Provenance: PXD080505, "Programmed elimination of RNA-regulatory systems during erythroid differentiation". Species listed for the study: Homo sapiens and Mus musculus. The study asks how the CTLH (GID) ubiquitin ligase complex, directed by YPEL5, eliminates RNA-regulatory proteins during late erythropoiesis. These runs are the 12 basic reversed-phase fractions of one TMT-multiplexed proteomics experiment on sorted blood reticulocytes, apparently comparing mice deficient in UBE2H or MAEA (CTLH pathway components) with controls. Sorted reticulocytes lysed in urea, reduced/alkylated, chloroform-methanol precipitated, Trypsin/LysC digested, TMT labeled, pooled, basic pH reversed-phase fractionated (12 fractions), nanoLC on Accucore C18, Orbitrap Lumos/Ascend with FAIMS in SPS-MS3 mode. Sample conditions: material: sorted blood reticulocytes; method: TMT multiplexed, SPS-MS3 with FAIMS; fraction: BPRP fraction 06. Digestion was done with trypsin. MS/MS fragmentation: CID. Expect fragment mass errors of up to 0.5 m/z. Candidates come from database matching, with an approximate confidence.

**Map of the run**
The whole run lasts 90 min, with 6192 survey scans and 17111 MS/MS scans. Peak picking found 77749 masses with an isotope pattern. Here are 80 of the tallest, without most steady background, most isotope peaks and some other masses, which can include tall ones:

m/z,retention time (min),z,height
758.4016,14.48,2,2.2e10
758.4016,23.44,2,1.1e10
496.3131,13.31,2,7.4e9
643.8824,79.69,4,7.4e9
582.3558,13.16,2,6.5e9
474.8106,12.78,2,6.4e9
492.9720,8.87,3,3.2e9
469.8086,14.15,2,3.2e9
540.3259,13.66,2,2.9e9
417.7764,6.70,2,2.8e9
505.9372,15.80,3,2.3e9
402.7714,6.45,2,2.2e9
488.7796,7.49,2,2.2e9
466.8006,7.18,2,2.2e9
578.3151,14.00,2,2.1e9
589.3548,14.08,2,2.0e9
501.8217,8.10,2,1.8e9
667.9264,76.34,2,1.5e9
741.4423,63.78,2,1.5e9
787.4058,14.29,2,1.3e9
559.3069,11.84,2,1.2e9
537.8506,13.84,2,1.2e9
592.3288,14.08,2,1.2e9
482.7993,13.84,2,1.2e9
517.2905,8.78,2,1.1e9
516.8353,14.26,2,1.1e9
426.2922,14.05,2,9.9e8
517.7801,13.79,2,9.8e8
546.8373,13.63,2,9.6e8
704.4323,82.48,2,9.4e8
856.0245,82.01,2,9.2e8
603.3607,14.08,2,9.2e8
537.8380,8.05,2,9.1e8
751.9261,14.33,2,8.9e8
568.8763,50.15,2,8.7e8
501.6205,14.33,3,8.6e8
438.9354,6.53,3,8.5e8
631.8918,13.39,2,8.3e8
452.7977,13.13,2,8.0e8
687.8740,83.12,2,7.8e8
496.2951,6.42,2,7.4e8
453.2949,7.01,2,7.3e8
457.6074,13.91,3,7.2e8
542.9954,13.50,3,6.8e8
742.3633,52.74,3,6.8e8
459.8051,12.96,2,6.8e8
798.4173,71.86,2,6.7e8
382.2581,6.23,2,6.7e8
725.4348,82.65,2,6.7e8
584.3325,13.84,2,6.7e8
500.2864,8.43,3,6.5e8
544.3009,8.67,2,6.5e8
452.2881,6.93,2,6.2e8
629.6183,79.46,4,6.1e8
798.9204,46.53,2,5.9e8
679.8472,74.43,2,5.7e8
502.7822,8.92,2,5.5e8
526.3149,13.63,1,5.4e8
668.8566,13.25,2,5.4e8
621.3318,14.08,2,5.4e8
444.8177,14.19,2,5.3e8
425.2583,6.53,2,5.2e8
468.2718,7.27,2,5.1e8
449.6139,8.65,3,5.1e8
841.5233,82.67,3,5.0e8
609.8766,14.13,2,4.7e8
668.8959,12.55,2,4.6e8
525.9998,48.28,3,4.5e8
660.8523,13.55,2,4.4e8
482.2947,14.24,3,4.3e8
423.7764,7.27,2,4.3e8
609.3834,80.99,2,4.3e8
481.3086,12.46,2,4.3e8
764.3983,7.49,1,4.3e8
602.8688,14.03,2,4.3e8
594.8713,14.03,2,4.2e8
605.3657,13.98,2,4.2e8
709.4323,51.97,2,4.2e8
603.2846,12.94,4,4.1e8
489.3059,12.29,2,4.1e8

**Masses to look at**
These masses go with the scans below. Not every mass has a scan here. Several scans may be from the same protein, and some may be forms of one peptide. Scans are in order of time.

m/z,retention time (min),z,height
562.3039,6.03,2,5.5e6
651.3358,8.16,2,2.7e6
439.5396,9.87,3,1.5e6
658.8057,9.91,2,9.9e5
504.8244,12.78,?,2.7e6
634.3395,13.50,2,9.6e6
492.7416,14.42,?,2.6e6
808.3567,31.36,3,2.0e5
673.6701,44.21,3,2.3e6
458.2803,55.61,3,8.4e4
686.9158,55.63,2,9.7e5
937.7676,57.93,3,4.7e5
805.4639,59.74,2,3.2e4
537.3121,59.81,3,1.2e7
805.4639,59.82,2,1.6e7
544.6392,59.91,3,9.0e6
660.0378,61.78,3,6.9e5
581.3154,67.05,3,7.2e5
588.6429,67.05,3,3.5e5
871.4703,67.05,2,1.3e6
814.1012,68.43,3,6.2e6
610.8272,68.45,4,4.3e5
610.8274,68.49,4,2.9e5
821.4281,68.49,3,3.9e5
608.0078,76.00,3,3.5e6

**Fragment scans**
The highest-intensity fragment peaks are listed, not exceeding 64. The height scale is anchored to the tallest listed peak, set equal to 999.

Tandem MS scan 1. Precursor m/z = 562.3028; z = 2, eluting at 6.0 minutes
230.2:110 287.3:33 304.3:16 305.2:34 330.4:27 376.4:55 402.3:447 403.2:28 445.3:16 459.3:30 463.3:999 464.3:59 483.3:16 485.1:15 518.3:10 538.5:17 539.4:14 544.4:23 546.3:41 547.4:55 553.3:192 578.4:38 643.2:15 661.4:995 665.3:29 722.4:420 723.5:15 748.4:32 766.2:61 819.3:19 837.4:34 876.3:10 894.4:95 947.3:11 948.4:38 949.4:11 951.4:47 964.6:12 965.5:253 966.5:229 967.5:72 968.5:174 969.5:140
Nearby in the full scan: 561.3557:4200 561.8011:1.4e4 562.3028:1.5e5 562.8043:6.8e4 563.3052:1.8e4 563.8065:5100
Fragment assignments: [(287.3, "b(1)+"), (376.4, "y(1)+"), (402.3, "b(2)+"), (403.2, "b(2)+ iso1"), (459.3, "b(3)+"), (463.3, "y(2)+"), (464.3, "y(2)+ iso1"), (546.3, "b(4)+"), (553.3, "precursor-H2O++"), (578.4, "y(3)+"), (661.4, "b(5)+"), (665.3, "y(4)+"), (722.4, "y(5)+"), (723.5, "y(5)+ iso1"), (748.4, "b(6)+"), (837.4, "y(6)+")]
Leading candidate: (tmt)-GDGSDSK(tmt)
Confidence: 99%
Source protein: La-related protein 1 (Larp1, Q6ZQ58)

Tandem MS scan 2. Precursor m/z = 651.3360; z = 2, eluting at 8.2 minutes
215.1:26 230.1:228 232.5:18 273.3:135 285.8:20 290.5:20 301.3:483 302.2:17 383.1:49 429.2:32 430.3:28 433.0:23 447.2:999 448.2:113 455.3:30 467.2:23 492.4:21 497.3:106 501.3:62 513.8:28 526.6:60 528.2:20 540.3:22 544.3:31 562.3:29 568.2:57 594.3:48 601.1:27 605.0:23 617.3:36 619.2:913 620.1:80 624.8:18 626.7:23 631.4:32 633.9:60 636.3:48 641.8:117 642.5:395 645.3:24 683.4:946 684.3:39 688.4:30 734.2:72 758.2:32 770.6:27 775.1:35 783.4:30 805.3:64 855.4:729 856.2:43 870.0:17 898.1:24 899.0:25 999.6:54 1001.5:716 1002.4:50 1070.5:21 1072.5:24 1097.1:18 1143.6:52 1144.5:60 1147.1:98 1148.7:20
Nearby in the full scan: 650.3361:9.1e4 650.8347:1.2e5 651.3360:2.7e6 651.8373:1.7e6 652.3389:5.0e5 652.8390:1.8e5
Fragment assignments: [(215.1, "y(2)-NH3+"), (273.3, "a(1)+"), (301.3, "b(1)+"), (429.2, "y(5)-H2O+"), (447.2, "y(5)+"), (448.2, "y(5)+ iso1"), (497.3, "b(3)+"), (501.3, "y(11)++"), (540.3, "a(4)+"), (544.3, "y(6)-H2O+"), (562.3, "y(6)+"), (568.2, "b(4)+"), (601.1, "y(7)-H2O+"), (619.2, "y(7)+"), (620.1, "y(7)+ iso1"), (642.5, "precursor-H2O++"), (683.4, "b(5)+"), (684.3, "b(5)+ iso1"), (734.2, "y(8)+"), (805.3, "y(9)+"), (855.4, "b(7)+"), (1001.5, "y(11)+"), (1002.4, "y(11)+ iso1"), (1070.5, "b(10)+")]
Leading candidate: (tmt)-APVADGN(deam)GSAGR
Confidence: 99%
Source protein: Protein DOP1B (Dop1b, Q3UHQ6)

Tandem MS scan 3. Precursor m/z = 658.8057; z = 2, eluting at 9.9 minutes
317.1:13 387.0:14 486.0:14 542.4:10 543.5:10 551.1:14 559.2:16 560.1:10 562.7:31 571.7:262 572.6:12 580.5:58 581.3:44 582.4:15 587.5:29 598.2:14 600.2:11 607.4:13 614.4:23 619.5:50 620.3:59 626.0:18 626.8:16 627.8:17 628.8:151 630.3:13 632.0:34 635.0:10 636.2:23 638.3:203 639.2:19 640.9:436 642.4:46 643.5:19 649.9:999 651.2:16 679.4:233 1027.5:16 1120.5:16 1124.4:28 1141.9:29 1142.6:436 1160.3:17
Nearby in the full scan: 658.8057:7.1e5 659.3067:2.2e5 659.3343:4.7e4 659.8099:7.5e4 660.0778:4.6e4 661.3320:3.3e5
Fragment assignments: [(620.3, "y(5)-H2O+"), (638.3, "y(5)+"), (639.2, "y(5)+ iso1"), (649.9, "precursor-H2O++"), (679.4, "b(5)+"), (1124.4, "b(9)-H2O+"), (1142.6, "b(9)+")]
Leading candidate: (tmt)-SGPADSFNDR + a sodium ion in place of a proton (+21.982 Da) (site open)
Confidence: 90%
Source protein: Leucine--tRNA ligase, cytoplasmic (Lars1, Q8BMJ2)

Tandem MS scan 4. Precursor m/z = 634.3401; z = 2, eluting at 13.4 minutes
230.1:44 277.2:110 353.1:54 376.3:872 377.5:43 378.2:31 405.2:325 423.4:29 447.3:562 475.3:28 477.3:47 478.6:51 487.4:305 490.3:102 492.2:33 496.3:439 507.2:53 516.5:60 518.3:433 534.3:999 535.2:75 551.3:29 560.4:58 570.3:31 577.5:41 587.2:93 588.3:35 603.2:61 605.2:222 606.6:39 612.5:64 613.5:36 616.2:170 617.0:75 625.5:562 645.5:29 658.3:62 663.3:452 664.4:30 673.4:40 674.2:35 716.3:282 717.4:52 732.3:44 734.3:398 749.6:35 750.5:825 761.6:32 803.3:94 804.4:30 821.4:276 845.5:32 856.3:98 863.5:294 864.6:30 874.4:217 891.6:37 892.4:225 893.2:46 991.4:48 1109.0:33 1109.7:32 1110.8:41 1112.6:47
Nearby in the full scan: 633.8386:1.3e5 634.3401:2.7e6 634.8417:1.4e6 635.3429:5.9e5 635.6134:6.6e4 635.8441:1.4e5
Fragment assignments: [(277.2, "b(2)+"), (376.3, "y(1)+"), (377.5, "y(1)+ iso1"), (405.2, "b(3)+"), (447.3, "y(2)+"), (490.3, "a(4)+"), (496.3, "y(7)++"), (518.3, "b(4)+"), (534.3, "y(3)+"), (535.2, "y(3)+ iso1"), (587.2, "b(5)-H2O+"), (605.2, "b(5)+"), (625.5, "precursor-H2O++"), (663.3, "y(4)+"), (664.4, "y(4)+ iso1"), (716.3, "b(6)-H2O+"), (732.3, "y(5)-H2O+"), (734.3, "b(6)+"), (750.5, "y(5)+"), (803.3, "b(7)-H2O+"), (821.4, "b(7)+"), (845.5, "y(6)-H2O+"), (863.5, "y(6)+"), (864.6, "y(6)+ iso1"), (874.4, "b(8)-H2O+"), (892.4, "b(8)+"), (893.2, "b(8)+ iso1")]
Leading candidate: FEQLSESAK(tmt)
Confidence: 99%
Source protein: Sorting nexin-5 (Snx5, Q9D8U8)

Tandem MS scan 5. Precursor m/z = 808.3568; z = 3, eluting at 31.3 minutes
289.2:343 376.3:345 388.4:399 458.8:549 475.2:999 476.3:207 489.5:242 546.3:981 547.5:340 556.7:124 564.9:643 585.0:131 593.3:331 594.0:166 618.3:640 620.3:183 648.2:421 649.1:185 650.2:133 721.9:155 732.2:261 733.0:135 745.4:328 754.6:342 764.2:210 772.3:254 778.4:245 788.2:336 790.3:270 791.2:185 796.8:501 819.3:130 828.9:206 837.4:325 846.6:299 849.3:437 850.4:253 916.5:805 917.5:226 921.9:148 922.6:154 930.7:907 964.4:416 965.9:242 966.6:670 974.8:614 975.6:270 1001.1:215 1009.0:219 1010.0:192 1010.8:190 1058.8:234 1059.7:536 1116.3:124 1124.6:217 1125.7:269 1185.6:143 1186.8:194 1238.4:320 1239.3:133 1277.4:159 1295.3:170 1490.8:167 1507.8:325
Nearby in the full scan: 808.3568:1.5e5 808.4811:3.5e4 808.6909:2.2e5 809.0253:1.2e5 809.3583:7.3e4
Fragment assignments: [(289.2, "y(2)+"), (376.3, "a(2)+"), (388.4, "y(3)+"), (458.8, "y(8)++"), (475.2, "y(4)+"), (476.3, "y(4)+ iso1"), (546.3, "y(5)+"), (547.5, "y(5)+ iso1"), (564.9, "y(10)++"), (593.3, "y(11)++"), (618.3, "b(4)+"), (648.2, "b(10)++"), (745.4, "b(12)-H2O++"), (754.6, "b(12)++"), (778.4, "b(5)+"), (788.2, "y(14)++"), (819.3, "y(7)+"), (837.4, "b(14)-H2O++"), (846.6, "b(14)++"), (849.3, "b(6)+"), (850.4, "b(6)+ iso1"), (916.5, "y(8)+"), (917.5, "y(8)+ iso1"), (964.4, "b(7)+"), (965.9, "b(16)-H2O++"), (974.8, "b(16)++"), (1124.6, "b(8)+"), (1185.6, "y(11)+"), (1238.4, "b(9)+"), (1239.3, "b(9)+ iso1")]
Leading candidate: (tmt)-SSDVC(cam)ADC(cam)NGPDPSWASVNR
Confidence: 99%
Source protein: ARF GTPase-activating protein GIT2 (Git2, Q9JLQ2)

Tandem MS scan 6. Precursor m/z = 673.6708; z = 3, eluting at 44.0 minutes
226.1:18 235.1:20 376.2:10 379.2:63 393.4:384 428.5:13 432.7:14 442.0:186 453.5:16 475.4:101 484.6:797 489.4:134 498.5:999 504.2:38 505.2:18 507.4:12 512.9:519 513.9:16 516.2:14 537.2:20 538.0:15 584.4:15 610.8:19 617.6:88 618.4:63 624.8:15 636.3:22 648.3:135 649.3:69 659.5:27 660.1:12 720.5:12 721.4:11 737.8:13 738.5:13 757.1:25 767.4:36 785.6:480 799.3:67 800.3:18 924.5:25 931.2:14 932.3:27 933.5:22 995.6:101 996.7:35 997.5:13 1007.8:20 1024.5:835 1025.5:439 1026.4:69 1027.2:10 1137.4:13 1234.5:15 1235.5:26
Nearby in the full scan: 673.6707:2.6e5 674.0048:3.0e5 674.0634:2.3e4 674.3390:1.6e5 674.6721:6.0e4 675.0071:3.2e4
Fragment assignments: [(393.4, "b(5)++"), (442.0, "b(6)++"), (489.4, "b(7)-H2O++"), (498.5, "b(7)++"), (512.9, "y(8)++"), (617.6, "y(10)++"), (636.3, "y(5)+"), (648.3, "b(4)+"), (649.3, "b(4)+ iso1"), (757.1, "b(11)++"), (767.4, "b(5)-H2O+"), (785.6, "b(5)+"), (799.3, "y(6)+"), (800.3, "y(6)+ iso1"), (995.6, "b(7)+"), (996.7, "b(7)+ iso1"), (1024.5, "y(8)+"), (1025.5, "y(8)+ iso1")]
Leading candidate: (tmt)-VFGDHPIPQYEMNSR
Confidence: 99%
Source protein: HAUS augmin-like complex subunit 1 (Haus1, Q8BHX1)

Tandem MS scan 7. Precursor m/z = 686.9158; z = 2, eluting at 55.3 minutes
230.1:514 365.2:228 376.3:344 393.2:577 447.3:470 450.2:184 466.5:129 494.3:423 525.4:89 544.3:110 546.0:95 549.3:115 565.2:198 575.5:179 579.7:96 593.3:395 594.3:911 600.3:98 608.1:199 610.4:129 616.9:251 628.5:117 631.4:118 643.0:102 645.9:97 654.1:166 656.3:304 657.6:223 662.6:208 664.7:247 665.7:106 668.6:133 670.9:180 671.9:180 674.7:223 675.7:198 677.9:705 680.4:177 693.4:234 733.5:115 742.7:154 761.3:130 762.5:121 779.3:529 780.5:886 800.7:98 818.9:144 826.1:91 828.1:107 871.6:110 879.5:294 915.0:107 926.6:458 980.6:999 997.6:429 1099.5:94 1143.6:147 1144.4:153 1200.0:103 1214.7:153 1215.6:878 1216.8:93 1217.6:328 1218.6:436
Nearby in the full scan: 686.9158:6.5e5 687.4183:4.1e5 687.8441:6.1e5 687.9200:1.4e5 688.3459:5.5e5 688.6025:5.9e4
Fragment assignments: [(365.2, "a(1)+"), (376.3, "y(1)+"), (393.2, "b(1)+"), (447.3, "y(2)+"), (494.3, "b(2)+"), (593.3, "b(3)+"), (594.3, "y(3)+"), (677.9, "precursor-H2O++"), (680.4, "b(4)+"), (693.4, "y(4)+"), (780.5, "y(5)+"), (879.5, "y(6)+"), (926.6, "b(6)+"), (980.6, "y(7)+"), (997.6, "b(7)+")]
Leading candidate: (tmt)-YTVSVFAK(tmt)
Confidence: 99%
Source protein: Tyrosine-protein kinase BTK (Btk, P35991)

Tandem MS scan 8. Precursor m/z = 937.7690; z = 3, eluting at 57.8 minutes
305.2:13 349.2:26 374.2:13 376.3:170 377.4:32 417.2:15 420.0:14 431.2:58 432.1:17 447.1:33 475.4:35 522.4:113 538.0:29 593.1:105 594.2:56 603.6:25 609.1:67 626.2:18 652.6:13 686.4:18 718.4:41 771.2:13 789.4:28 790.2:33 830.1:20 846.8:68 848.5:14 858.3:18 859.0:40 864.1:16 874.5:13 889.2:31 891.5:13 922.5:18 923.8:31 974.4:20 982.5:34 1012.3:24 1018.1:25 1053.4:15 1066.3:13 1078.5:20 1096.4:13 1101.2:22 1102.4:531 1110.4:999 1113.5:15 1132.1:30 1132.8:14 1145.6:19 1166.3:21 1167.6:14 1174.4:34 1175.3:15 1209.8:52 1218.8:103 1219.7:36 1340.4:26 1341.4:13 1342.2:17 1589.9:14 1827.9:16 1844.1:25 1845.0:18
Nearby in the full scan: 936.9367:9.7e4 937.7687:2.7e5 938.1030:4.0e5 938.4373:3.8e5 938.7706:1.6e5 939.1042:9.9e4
Fragment assignments: [(376.3, "y(1)+"), (377.4, "y(1)+ iso1"), (447.1, "b(3)-H2O+"), (475.4, "y(2)+"), (522.4, "b(4)+"), (593.1, "b(5)+"), (603.6, "y(3)+"), (718.4, "y(4)+"), (789.4, "y(5)+"), (830.1, "b(8)-H2O+"), (982.5, "y(16)++"), (1018.1, "y(17)++"), (1078.5, "b(10)-H2O+"), (1101.2, "y(19)-H2O++"), (1110.4, "y(19)++"), (1174.4, "y(21)++"), (1218.8, "b(23)++")]
Leading candidate: (ac)-MMC(cam)GAPSATM(ox)PATAETQEVADQVK(tmt)
Confidence: 65%
Runners-up: (ac)-M(ox)MC(cam)GAPSATMPATAETQEVADQVK(tmt) (confidence 15%); (ac)-MM(ox)C(cam)GAPSATMPATAETQEVADQVK(tmt) (confidence 15%)
These differ only in where the modification sits.
Source protein: Cystatin-B (Cstb, Q62426)

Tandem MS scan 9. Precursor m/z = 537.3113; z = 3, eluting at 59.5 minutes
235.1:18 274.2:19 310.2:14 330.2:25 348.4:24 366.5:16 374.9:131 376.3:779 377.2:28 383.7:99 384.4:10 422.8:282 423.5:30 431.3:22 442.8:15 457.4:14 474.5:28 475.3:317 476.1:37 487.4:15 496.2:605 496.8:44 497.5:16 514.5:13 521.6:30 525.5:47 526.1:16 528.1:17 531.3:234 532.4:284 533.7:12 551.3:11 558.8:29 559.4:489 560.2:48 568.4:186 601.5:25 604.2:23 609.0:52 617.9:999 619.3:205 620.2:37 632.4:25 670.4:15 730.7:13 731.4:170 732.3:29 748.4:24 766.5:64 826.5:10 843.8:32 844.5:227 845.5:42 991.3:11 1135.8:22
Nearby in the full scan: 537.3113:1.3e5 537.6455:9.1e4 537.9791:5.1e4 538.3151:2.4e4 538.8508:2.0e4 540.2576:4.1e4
Fragment assignments: [(374.9, "y(5)-H2O++"), (376.3, "y(1)+"), (377.2, "y(1)+ iso1"), (383.7, "y(5)++"), (422.8, "b(6)++"), (431.3, "y(6)-H2O++"), (475.3, "y(2)+"), (476.1, "y(2)+ iso1"), (496.2, "b(7)++"), (532.4, "y(3)+"), (559.4, "b(9)-H2O++"), (568.4, "b(9)++"), (601.5, "y(4)-H2O+"), (609.0, "b(10)-H2O++"), (617.9, "b(10)++"), (619.3, "y(4)+"), (620.2, "y(4)+ iso1"), (632.4, "b(4)+"), (731.4, "b(5)+"), (732.3, "b(5)+ iso1"), (766.5, "y(5)+"), (844.5, "b(6)+"), (845.5, "b(6)+ iso1")]
Leading candidate: (tmt)-SADEVLFSGVK(tmt)
Confidence: 99%
Source protein: Sorting nexin-5 (Snx5, Q9D8U8)

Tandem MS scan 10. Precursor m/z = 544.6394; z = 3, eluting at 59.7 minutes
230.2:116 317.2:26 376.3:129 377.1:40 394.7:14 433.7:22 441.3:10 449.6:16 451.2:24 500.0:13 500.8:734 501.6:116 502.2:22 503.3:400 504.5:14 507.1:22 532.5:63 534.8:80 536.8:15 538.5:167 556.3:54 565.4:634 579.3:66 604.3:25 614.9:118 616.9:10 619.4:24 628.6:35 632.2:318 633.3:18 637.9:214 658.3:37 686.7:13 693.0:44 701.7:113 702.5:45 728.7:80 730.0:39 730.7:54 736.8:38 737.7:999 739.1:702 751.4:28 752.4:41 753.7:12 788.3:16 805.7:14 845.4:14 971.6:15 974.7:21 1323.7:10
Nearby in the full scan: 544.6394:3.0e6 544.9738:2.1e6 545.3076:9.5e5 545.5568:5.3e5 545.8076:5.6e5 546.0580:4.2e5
Fragment assignments: no ion series assigned
Leading candidate: no reliable match

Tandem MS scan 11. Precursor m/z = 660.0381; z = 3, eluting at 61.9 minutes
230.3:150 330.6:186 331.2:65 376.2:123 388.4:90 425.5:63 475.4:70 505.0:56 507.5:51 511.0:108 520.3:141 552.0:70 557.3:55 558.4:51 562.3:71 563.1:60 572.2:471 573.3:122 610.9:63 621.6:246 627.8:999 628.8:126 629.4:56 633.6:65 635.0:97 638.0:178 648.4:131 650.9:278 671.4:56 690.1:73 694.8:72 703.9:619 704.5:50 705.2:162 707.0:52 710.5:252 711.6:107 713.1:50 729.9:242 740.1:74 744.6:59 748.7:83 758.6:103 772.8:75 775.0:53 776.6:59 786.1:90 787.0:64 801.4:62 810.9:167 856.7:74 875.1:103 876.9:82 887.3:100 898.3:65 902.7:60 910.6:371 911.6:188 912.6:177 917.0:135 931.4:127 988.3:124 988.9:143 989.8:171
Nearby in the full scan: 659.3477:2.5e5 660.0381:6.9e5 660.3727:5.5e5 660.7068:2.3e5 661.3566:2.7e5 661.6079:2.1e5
Fragment assignments: no ion series assigned
Leading candidate: unknown

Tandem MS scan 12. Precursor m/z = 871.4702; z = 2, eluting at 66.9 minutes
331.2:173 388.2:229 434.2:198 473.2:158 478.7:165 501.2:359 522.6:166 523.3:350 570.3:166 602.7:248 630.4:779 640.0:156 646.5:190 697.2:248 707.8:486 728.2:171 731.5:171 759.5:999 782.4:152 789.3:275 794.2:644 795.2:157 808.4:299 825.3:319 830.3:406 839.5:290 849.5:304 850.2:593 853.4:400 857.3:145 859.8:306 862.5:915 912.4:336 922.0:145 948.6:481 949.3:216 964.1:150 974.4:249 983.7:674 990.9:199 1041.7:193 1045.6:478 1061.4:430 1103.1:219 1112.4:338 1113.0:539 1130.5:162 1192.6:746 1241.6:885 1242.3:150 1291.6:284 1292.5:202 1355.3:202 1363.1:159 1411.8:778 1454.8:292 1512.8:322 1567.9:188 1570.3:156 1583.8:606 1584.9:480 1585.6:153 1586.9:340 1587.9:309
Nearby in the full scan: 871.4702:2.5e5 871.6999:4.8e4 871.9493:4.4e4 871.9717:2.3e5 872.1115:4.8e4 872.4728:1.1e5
Fragment assignments: [(331.2, "b(1)+"), (388.2, "b(2)+"), (434.2, "y(3)-NH3+"), (473.2, "a(3)+"), (501.2, "b(3)+"), (630.4, "b(4)+"), (697.2, "y(5)+"), (731.5, "a(5)+"), (759.5, "b(5)+"), (808.4, "y(7)-NH3+"), (825.3, "y(7)+"), (830.3, "b(6)+"), (862.5, "precursor-H2O++"), (912.4, "y(8)+"), (974.4, "b(8)+"), (983.7, "y(9)+"), (1045.6, "b(9)+"), (1112.4, "y(10)+"), (1192.6, "b(10)+"), (1241.6, "y(11)+"), (1291.6, "b(11)+"), (1292.5, "b(11)+ iso1"), (1411.8, "y(13)+"), (1454.8, "b(12)+"), (1567.9, "b(13)+")]
Leading candidate: (tmt)-TGIEEASGAFVYLR
Confidence: 99%
Source protein: Tyrosine-protein phosphatase non-receptor type 6 (Ptpn6, P29351)

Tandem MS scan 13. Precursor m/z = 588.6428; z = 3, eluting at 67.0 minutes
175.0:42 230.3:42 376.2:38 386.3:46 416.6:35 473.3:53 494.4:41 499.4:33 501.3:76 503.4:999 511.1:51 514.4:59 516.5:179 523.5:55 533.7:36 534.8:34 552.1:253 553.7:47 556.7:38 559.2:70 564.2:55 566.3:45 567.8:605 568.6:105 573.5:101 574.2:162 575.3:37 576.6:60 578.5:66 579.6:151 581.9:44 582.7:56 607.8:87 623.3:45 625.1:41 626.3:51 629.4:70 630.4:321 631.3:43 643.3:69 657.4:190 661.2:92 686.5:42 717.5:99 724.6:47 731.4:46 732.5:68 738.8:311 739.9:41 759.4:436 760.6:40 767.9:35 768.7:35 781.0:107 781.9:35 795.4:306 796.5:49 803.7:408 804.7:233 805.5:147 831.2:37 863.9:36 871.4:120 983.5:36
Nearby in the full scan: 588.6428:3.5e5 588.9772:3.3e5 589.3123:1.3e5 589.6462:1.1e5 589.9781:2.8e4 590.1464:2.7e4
Fragment assignments: [(175.0, "y(1)+"), (473.3, "a(3)+"), (501.3, "b(3)+"), (567.8, "y(10)++"), (607.8, "b(10)++"), (630.4, "b(4)+"), (631.3, "b(4)+ iso1"), (657.4, "b(11)++"), (717.5, "y(13)++"), (738.8, "b(12)++"), (795.4, "b(13)++"), (983.5, "y(9)+")]
Leading candidate: (tmt)-TGIEEASGAFVYLR and a sodium ion in place of a proton (+21.982 Da), position not fixed by the fragments
Confidence: 40%
Source protein: Tyrosine-protein phosphatase non-receptor type 6 (Ptpn6, P29351), if the peptide is right

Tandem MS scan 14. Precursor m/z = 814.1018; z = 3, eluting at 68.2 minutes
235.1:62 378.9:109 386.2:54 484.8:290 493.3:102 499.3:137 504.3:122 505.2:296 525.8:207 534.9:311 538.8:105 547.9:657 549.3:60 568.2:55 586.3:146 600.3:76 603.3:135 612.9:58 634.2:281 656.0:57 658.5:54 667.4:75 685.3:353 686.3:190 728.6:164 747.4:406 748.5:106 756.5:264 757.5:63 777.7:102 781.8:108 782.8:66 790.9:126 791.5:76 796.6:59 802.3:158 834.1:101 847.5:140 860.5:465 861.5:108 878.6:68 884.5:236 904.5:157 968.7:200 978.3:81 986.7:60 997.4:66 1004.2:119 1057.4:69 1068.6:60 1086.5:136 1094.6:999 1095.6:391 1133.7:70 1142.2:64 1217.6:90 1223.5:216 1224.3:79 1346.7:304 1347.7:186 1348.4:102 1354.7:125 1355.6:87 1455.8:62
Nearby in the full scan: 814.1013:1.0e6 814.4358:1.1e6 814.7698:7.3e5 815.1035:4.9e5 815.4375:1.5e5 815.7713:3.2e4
Fragment assignments: [(378.9, "b(6)++"), (386.2, "b(2)+"), (493.3, "b(8)++"), (499.3, "y(8)++"), (505.2, "y(4)+"), (547.9, "y(9)++"), (586.3, "b(4)+"), (600.3, "b(10)-H2O++"), (603.3, "y(10)-H2O++"), (634.2, "y(5)+"), (667.4, "b(5)-H2O+"), (685.3, "b(5)+ or y(18)+++"), (728.6, "y(12)++"), (747.4, "y(6)+"), (748.5, "y(6)+ iso1"), (756.5, "b(6)+"), (757.5, "b(6)+ iso1"), (781.8, "b(13)-H2O++"), (790.9, "b(13)++"), (834.1, "y(14)-H2O++"), (847.5, "b(14)++"), (860.5, "y(7)+"), (861.5, "y(7)+ iso1"), (878.6, "y(15)++"), (884.5, "b(7)+"), (904.5, "b(15)++"), (968.7, "b(16)++"), (978.3, "y(17)++"), (997.4, "y(8)+"), (1004.2, "b(17)++"), (1068.6, "b(9)-H2O+"), (1086.5, "b(9)+"), (1094.6, "y(9)+"), (1095.6, "y(9)+ iso1"), (1133.7, "b(19)++"), (1217.6, "b(10)+"), (1223.5, "y(10)+"), (1346.7, "b(11)+"), (1347.7, "b(11)+ iso1"), (1354.7, "y(11)+"), (1355.6, "y(11)+ iso1"), (1455.8, "y(12)+")]
Leading candidate: (tmt)-VGVTVAQTTMEPHLLEAC(cam)VR
Confidence: 99%
Source protein: Glutamine--tRNA ligase (Qars1, Q8BML9)

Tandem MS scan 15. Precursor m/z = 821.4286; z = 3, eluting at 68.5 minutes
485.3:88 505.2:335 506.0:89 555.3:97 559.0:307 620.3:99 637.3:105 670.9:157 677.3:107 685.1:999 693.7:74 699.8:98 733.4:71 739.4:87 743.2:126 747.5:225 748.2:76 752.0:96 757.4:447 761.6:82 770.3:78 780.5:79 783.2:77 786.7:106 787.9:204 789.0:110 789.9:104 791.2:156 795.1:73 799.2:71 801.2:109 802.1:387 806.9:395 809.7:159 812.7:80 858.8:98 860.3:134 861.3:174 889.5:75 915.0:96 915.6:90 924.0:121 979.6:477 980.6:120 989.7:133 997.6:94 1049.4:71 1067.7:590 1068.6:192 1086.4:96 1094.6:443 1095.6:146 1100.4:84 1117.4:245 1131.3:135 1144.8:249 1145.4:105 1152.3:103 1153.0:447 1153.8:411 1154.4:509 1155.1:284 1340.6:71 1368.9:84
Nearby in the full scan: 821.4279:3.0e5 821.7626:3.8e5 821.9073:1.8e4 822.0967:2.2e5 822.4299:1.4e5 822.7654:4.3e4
Against scan 14, the neutral mass is about 21.98 Da heavier. The peaks in common include that scan's y(4)+, y(6)+, y(7)+, y(8)+ and y(9)+. Moved by the same mass, divided by the ion's charge: that scan's b(11)+ to 1368.9, b(13)++ to 802.1, b(14)++ to 858.8, b(15)++ to 915.0, b(16)++ to 979.6.
Fragment assignments: [(485.3, "b(3)+"), (505.2, "y(4)+"), (685.1, "b(11)++"), (733.4, "b(12)++"), (739.4, "y(12)++"), (747.5, "y(6)+"), (802.1, "b(13)++"), (858.8, "b(14)++"), (860.3, "y(7)+"), (889.5, "y(15)++"), (915.0, "b(15)++"), (979.6, "b(16)++"), (989.7, "y(17)++"), (997.6, "y(8)+"), (1067.7, "y(19)++"), (1094.6, "y(9)+"), (1095.6, "y(9)+ iso1"), (1144.8, "b(19)++"), (1368.9, "b(11)+")]
Leading candidate: (tmt)-VGVTVAQTTMEPHLLEAC(cam)VR with a sodium ion in place of a proton (+21.982 Da); the site is not settled
Confidence: 90%
Source protein: Glutamine--tRNA ligase (Qars1, Q8BML9)

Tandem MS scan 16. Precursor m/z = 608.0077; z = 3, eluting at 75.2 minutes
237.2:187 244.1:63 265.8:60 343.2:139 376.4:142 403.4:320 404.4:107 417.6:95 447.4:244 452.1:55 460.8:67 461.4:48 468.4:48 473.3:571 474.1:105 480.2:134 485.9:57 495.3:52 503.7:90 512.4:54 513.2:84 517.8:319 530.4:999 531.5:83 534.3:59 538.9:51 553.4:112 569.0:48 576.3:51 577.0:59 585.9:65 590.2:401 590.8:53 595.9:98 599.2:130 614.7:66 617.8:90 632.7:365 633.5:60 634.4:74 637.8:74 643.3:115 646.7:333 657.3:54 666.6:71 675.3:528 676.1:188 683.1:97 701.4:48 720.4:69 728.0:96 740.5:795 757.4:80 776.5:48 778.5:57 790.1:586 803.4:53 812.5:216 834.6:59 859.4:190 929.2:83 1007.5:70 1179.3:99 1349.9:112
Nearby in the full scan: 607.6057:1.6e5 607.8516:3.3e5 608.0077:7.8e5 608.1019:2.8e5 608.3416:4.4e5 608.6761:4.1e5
Fragment assignments: [(237.2, "y(2)++"), (244.1, "b(2)+"), (265.8, "y(3)++"), (343.2, "b(3)+"), (376.4, "y(1)+"), (447.4, "y(6)++"), (473.3, "y(2)+"), (503.7, "y(7)++"), (512.4, "y(3)-H2O+"), (513.2, "y(3)-NH3+"), (530.4, "y(3)+"), (531.5, "y(3)+ iso1"), (553.4, "y(8)++"), (590.2, "b(10)++"), (617.8, "y(9)++"), (637.8, "b(11)-H2O++"), (643.3, "y(4)+"), (646.7, "b(11)++"), (675.3, "b(12)++"), (683.1, "y(10)++"), (740.5, "y(11)++"), (790.1, "y(12)++"), (929.2, "b(8)+"), (1179.3, "b(10)+"), (1349.9, "b(12)+")]
Leading candidate: NEVDMQVLHLLGPK(tmt)
Confidence: 99%
Source protein: Glutamine--tRNA ligase (Qars1, Q8BML9)

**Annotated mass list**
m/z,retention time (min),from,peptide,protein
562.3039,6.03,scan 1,(tmt)-GDGSDSK(tmt),Larp1
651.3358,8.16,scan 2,(tmt)-APVADGN(deam)GSAGR,Dop1b
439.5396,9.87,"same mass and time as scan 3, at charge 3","(tmt)-SGPADSFNDR, carrying a sodium ion in place of a proton (+21.982 Da) at an undetermined site",Lars1
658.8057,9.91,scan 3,"(tmt)-SGPADSFNDR and a sodium ion in place of a proton (+21.982 Da), position not fixed by the fragments",Lars1
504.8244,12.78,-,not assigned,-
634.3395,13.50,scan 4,FEQLSESAK(tmt),Snx5
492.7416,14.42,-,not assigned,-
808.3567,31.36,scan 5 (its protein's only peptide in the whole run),(tmt)-SSDVC(cam)ADC(cam)NGPDPSWASVNR,Git2 (rests on one peptide)
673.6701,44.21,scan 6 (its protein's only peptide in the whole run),(tmt)-VFGDHPIPQYEMNSR,Haus1 (rests on one peptide)
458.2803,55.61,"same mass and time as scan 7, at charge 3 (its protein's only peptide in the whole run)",(tmt)-YTVSVFAK(tmt),Btk (rests on one peptide)
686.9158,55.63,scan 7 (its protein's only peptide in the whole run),(tmt)-YTVSVFAK(tmt),Btk (rests on one peptide)
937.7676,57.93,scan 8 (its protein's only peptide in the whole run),(ac)-MMC(cam)GAPSATM(ox)PATAETQEVADQVK(tmt) (site uncertain),Cstb (rests on one peptide)
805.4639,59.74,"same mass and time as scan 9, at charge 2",(tmt)-SADEVLFSGVK(tmt),Snx5
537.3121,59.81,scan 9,(tmt)-SADEVLFSGVK(tmt),Snx5
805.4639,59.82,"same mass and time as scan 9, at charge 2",(tmt)-SADEVLFSGVK(tmt),Snx5
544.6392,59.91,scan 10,not assigned,-
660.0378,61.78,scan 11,not assigned,-
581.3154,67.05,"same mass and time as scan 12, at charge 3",(tmt)-TGIEEASGAFVYLR,Ptpn6
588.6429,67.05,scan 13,"(tmt)-TGIEEASGAFVYLR plus a sodium ion in place of a proton (+21.982 Da), site not determined (only a guess)","Ptpn6, if the peptide is right"
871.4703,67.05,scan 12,(tmt)-TGIEEASGAFVYLR,Ptpn6
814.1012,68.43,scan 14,(tmt)-VGVTVAQTTMEPHLLEAC(cam)VR,Qars1
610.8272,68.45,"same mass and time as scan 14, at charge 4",(tmt)-VGVTVAQTTMEPHLLEAC(cam)VR,Qars1
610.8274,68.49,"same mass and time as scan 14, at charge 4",(tmt)-VGVTVAQTTMEPHLLEAC(cam)VR,Qars1
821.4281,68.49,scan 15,"(tmt)-VGVTVAQTTMEPHLLEAC(cam)VR, carrying a sodium ion in place of a proton (+21.982 Da) at an undetermined site",Qars1
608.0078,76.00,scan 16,NEVDMQVLHLLGPK(tmt),Qars1

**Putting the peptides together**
- Scans 4 and 9: 2 peptides of Sorting nexin-5 (Snx5, Q9D8U8). These scans cover residues 193-203 and 350-358 of its 404 residues.
- Scans 14, 15 and 16: 2 peptides of Glutamine--tRNA ligase (Qars1, Q8BML9). These scans cover residues 167-180 and 539-558 of its 775 residues.